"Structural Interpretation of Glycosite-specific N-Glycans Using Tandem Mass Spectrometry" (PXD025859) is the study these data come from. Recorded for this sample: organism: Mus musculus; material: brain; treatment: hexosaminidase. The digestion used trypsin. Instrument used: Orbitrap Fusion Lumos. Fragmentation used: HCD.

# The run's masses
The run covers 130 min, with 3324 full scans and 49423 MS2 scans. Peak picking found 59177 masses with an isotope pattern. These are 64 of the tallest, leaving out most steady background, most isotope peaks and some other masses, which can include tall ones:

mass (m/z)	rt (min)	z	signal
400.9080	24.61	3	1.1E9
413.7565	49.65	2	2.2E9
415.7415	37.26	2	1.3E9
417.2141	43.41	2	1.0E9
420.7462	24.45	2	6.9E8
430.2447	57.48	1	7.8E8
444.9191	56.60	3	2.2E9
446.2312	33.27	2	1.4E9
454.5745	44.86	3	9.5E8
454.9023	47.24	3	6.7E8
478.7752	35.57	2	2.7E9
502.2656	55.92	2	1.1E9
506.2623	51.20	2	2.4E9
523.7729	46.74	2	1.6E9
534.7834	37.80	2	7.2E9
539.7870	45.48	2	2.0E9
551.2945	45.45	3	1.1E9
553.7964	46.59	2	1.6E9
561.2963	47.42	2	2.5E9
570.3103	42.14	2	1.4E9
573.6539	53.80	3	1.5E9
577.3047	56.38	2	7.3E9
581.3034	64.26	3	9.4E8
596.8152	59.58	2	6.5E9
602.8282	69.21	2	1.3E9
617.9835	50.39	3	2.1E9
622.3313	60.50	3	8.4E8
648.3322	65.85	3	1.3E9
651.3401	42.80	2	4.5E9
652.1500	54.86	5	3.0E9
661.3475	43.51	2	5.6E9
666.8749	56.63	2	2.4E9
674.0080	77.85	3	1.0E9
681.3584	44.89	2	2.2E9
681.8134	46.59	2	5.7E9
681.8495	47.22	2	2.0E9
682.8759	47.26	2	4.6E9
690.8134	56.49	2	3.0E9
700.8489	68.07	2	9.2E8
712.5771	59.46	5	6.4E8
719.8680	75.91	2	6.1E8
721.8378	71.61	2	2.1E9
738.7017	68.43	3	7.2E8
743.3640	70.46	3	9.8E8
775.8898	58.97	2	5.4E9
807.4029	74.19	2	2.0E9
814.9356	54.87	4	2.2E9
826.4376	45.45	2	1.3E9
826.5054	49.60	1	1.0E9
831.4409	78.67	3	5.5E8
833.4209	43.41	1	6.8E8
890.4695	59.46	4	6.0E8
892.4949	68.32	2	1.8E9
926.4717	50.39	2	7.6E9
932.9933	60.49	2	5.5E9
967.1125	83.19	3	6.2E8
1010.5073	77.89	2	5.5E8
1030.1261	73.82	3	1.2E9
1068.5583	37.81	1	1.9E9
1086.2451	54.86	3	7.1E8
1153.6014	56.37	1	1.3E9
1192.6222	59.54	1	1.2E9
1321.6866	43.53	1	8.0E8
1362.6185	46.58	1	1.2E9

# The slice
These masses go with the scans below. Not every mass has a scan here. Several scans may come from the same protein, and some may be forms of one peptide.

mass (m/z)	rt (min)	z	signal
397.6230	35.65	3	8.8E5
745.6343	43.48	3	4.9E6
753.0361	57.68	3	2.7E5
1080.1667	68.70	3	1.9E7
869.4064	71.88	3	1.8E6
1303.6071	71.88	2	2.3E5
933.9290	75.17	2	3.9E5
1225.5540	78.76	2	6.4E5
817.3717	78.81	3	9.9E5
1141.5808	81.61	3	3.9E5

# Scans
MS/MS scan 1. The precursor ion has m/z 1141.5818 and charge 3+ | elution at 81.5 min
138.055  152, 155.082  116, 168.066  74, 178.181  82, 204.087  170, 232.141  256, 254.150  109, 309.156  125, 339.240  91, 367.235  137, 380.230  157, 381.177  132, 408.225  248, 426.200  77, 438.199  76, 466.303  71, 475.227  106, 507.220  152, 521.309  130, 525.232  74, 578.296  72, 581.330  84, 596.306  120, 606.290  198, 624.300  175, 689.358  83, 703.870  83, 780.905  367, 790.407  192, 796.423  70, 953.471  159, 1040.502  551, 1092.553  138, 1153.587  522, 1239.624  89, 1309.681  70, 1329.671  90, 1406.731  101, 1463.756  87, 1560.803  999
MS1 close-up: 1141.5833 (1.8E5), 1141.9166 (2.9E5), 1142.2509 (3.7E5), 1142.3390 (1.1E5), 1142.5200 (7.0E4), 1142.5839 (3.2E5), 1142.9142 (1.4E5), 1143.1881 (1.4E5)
Matched peaks: y2 +GR = 232.141 | y4 +QD = 475.227 | y6 +TI = 689.358 | y7 +T = 790.407 | y8 +Y = 953.471 | y9 +S = 1040.502 | y10 +I = 1153.587 | y12 +GV = 1309.681 | y13 +P = 1406.731 | y13++ = 703.870 | y14 +G = 1463.756 | y15 +P = 1560.803 | y15++ = 780.905 | y22++ = 1092.553 | b13 = 1239.624 | b5-H2O = 426.200 | PG internal = 155.082 | VPG internal = 254.150 | PGPG internal = 309.156 | PIGV internal = 367.235 | PPGE internal = 381.177 | PGPGV internal = 408.225 | PPGEG internal = 438.199 | PIGVV internal = 466.303 | PGPGVI internal = 521.309 | PPGEGS internal = 525.232 | PIGVVD internal = 581.330
Likeliest peptide: SLDGAPIGVVDQSPPGEGSVPGPGVISYTTIQDGR (90%)

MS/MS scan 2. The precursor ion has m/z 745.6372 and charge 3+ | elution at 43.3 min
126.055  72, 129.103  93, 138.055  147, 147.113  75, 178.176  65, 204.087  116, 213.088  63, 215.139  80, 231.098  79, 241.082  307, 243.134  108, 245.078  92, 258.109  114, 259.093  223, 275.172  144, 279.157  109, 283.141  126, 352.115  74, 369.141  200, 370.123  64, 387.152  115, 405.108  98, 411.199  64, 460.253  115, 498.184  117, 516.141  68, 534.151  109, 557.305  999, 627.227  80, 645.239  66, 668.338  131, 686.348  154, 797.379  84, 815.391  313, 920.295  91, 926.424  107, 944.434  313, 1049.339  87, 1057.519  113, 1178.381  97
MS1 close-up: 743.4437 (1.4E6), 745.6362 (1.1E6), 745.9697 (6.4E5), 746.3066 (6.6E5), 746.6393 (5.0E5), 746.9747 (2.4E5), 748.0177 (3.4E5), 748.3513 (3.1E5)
Matched peaks: y1 +K = 147.113 | y3 +GA = 275.172 | y5 +GQ = 460.253 | y6 +P = 557.305 | y6++ = 279.157 | y7 +E = 686.348 | y8 +E = 815.391 | y9 +E = 944.434 | y10 +L = 1057.519 | b2 +EE = 259.093 | b3 +Q = 387.152 | b5 +EE = 645.239 | b7 +C[Carbamidomethyl]D = 920.295 | b8 +E = 1049.339 | b9 +E = 1178.381 | y1-H2O = 129.103 | y7-H2O = 668.338 | y8-H2O = 797.379 | y9-H2O = 926.424 | b2-H2O = 241.082 | b3-H2O = 369.141 | b3-NH3 = 370.123 | b4-H2O = 498.184 | b5-H2O = 627.227 | a2 = 231.098 | EL-CO internal = 215.139 | EL internal = 243.134 | DE internal = 245.078 | EQ internal = 258.109 | PGQ internal = 283.141 | EC[Carbamidomethyl]D internal = 405.108 | PGQGA internal = 411.199 | EEC[Carbamidomethyl]D internal = 534.151
Likeliest peptide: EEQEEC[Carbamidomethyl]DEELEEEPGQGAK (99%)

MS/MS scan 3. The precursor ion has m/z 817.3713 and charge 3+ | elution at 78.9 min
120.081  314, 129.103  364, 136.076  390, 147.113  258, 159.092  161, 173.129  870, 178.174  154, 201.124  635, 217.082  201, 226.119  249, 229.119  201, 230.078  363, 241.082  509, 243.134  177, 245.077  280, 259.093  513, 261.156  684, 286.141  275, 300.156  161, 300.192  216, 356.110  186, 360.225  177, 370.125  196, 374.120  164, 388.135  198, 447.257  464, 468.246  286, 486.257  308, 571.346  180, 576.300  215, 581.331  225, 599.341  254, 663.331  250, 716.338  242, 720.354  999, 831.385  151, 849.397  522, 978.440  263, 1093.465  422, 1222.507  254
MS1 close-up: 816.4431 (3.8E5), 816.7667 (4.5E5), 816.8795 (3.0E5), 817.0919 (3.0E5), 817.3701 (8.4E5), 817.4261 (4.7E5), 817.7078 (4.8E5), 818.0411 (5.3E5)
Matched peaks: y1 +K = 147.113 | y2 +N = 261.156 | y3 +V = 360.225 | y4 +S = 447.257 | y5 +E = 576.300 | y6 +S = 663.331 | y7 +G = 720.354 | y8 +E = 849.397 | y9 +E = 978.440 | y10 +D = 1093.465 | y11 +E = 1222.507 | b2 +SI = 201.124 | b3 +V = 300.192 | b5 +EG = 486.257 | b6 +I = 599.341 | y1-H2O = 129.103 | y8-H2O = 831.385 | b5-H2O = 468.246 | b6-H2O = 581.331 | a2 = 173.129 | a6 = 571.346 | SE internal = 217.082 | VE internal = 229.119 | EE-H2O internal = 241.082 | IE internal = 243.134 | ED internal = 245.077 | EE internal = 259.093 | VEG internal = 286.141 | EGI internal = 300.156 | EED-H2O internal = 356.110 | EEE-H2O internal = 370.125 | EED internal = 374.120 | EEE internal = 388.135
Likeliest peptide: SIVEGIIEEEEEDEEGSESVNK (99%)

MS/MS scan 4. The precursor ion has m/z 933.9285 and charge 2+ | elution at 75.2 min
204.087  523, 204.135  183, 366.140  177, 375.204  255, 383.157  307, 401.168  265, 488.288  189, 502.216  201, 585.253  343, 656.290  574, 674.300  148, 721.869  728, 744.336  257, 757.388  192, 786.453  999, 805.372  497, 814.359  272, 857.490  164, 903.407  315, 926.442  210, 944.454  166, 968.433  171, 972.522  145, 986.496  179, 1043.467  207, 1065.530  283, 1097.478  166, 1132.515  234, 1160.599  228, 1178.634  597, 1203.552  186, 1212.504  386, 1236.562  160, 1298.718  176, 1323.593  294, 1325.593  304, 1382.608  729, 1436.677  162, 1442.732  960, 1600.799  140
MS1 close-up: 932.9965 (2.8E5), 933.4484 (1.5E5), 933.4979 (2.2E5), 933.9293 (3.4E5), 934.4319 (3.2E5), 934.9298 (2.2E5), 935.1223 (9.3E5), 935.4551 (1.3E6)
Matched peaks: y6 = 744.336 | y8 +TV = 944.454 | y10 +YE = 1236.562 | y11 +S = 1323.593 | y12 +L = 1436.677 | y8-H2O = 926.442
Likeliest peptide: EDSVLSYETVTQMEVH (80%)

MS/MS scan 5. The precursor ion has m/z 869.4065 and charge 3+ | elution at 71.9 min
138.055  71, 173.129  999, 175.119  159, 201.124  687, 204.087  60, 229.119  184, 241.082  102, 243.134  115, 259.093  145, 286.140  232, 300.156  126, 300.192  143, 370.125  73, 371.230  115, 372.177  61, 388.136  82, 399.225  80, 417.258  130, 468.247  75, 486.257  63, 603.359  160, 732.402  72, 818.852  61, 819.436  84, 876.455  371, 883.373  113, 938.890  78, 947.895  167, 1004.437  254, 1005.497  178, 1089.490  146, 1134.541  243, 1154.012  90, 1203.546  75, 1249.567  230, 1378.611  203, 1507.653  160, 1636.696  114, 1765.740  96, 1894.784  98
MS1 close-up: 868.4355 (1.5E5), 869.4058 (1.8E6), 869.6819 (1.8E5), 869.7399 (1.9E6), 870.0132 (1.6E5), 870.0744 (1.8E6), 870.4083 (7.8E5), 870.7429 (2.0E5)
Relative to scan 3, the neutral mass is about 156.11 Da heavier. Shared peaks include that scan's b2, b3 and b5. Shifted by that mass: that scan's y2 to 417.258 (y3 here), y4 to 603.359 (y5 here), y5 to 732.402 (y6 here), y6 to 819.436 (y7 here), y7 to 876.455 (y8 here).
Matched peaks: y1 +R = 175.119 | y3 +NK = 417.258 | y5 +SV = 603.359 | y6 +E = 732.402 | y7 +S = 819.436 | y8 +G = 876.455 | y9 +E = 1005.497 | y10 +E = 1134.541 | y11 +D = 1249.567 | y12 +E = 1378.611 | y13 +E = 1507.653 | y14 +E = 1636.696 | y14++ = 818.852 | y15 +E = 1765.740 | y15++ = 883.373 | y16 +E = 1894.784 | y16++ = 947.895 | y17++ +I = 1004.437 | y19++ +GI = 1089.490 | y20++ +E = 1154.012 | y21++ +V = 1203.546 | b2 +SI = 201.124 | b3 +V = 300.192 | b5 +EG = 486.257 | y16-H2O++ = 938.890 | b5-H2O = 468.247 | a2 = 173.129 | VE internal = 229.119 | EE-H2O internal = 241.082 | IE internal = 243.134 | EE internal = 259.093 | VEG internal = 286.140 | EGI internal = 300.156 | EEE-H2O internal = 370.125 | IEE internal = 372.177 | EEE internal = 388.136 | IVEG internal = 399.225
Likeliest peptide: SIVEGIIEEEEEDEEGSESVNKR (99%)

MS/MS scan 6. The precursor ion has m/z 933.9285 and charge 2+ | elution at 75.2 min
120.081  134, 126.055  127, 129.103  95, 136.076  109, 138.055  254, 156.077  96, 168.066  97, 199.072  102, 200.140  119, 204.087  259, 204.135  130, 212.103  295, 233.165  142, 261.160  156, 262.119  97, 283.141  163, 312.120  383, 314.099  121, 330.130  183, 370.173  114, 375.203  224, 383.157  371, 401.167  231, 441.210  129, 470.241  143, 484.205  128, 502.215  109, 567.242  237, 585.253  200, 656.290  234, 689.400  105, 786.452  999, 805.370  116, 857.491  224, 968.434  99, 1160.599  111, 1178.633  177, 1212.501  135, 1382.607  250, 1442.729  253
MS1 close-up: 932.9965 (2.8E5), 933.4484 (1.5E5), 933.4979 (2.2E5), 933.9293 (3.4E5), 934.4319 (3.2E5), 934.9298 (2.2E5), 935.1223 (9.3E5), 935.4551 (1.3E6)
Matched peaks: y1 +H = 156.077 | b3-H2O = 314.099 | immonium Y = 136.076
Likeliest peptide: EDSVLSYETVTQMEVH (40%)

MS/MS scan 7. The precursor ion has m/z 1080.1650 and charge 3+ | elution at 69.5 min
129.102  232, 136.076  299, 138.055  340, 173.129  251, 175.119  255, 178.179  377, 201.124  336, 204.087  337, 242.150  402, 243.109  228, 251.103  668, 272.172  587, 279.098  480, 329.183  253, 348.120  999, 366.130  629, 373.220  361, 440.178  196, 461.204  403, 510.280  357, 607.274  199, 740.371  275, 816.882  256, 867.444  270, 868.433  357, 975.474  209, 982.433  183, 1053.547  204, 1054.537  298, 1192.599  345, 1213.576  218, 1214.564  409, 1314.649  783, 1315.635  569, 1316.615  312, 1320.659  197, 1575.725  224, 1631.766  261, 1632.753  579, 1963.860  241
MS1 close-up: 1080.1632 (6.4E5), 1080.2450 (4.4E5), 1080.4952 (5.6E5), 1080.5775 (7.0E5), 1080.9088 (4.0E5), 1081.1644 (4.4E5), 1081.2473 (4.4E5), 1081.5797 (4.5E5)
Matched peaks: y1 +R = 175.119 | y2 +P = 272.172 | y3 +T = 373.220 | y4 +H = 510.280 | y6 +TQ[Deamidated] = 740.371 | y7 +Q = 868.433 | y9 +SV = 1054.537 | y10 +C[Carbamidomethyl] = 1214.564 | y13 +PYT = 1575.725 | y14 +G = 1632.753 | y14++ = 816.882 | y17 +TDD = 1963.860 | y17++ = 982.433 | y23++ = 1316.615 | b2 +DY = 279.098 | b3 +S = 366.130 | b5 +LQ = 607.274 | b3-H2O = 348.120 | b4-H2O = 461.204 | a2 = 251.103 | SL-CO internal = 173.129 | SL internal = 201.124 | LQ internal = 242.150 | QN internal = 243.109 | SLQ internal = 329.183 | immonium Y = 136.076
Likeliest peptide: DYSLQIQNVDVTDDGPYTC[Carbamidomethyl]SVQTQ[Deamidated]HTPR (90%)

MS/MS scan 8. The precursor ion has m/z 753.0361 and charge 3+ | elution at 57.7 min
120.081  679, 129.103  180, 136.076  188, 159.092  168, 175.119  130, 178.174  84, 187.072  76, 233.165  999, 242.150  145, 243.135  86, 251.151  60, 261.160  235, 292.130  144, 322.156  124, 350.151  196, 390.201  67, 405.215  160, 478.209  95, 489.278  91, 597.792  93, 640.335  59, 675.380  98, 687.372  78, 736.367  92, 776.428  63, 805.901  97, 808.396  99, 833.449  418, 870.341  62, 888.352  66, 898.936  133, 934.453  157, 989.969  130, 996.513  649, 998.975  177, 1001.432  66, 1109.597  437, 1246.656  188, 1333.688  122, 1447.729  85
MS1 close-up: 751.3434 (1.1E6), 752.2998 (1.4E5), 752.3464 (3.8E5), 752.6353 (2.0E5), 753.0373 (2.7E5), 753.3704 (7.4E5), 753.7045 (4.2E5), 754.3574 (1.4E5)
Matched peaks: y1 +R = 175.119 | y4 +QSV = 489.278 | y6 +SV = 675.380 | y7 +T = 776.428 | y8 +G = 833.449 | y9 +Y = 996.513 | y10 +L = 1109.597 | y11 +H = 1246.656 | y12 +S = 1333.688 | y13 +N = 1447.729 | y14++ +Y = 805.901 | y16++ +GQ[Deamidated] = 898.936 | y17++ +A = 934.453 | y18++ +E = 998.975 | b2 +FI = 261.160 | b3 +E = 390.201 | y18-H2O++ = 989.969 | a2 = 233.165 | GQ[Deamidated] internal = 187.072 | IE internal = 243.135 | HL internal = 251.151 | immonium F = 120.081 | immonium Y = 136.076
Likeliest peptide: FIEAGQ[Deamidated]YNSHLYGTSVQSVR (95%)

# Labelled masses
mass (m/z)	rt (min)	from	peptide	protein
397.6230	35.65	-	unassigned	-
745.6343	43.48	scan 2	EEQEEC[Carbamidomethyl]DEELEEEPGQGAK	Epb41l2
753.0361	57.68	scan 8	FIEAGQ[Deamidated]YNSHLYGTSVQSVR	Dlg4
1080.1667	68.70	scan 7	DYSLQIQNVDVTDDGPYTC[Carbamidomethyl]SVQTQ[Deamidated]HTPR	Negr1
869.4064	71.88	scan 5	SIVEGIIEEEEEDEEGSESVNKR	Ppme1
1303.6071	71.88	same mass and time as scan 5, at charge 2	SIVEGIIEEEEEDEEGSESVNKR	Ppme1
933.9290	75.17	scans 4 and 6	EDSVLSYETVTQMEVH (uncertain)	Dlg4, if the peptide is right
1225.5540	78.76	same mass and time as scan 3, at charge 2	SIVEGIIEEEEEDEEGSESVNK	Ppme1
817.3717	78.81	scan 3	SIVEGIIEEEEEDEEGSESVNK	Ppme1
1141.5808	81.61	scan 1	SLDGAPIGVVDQSPPGEGSVPGPGVISYTTIQDGR	Epb41l2

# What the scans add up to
- Scans 1 and 2: 2 peptides of Band 4.1-like protein 2 (Epb41l2, O70318). These scans cover residues 543-577 and 751-769 of its 988 residues.
- Scans 3 and 5: 2 peptides of Protein phosphatase methylesterase 1 (Ppme1, Q8BVQ5). These scans cover residues 249-271 of its 386 residues.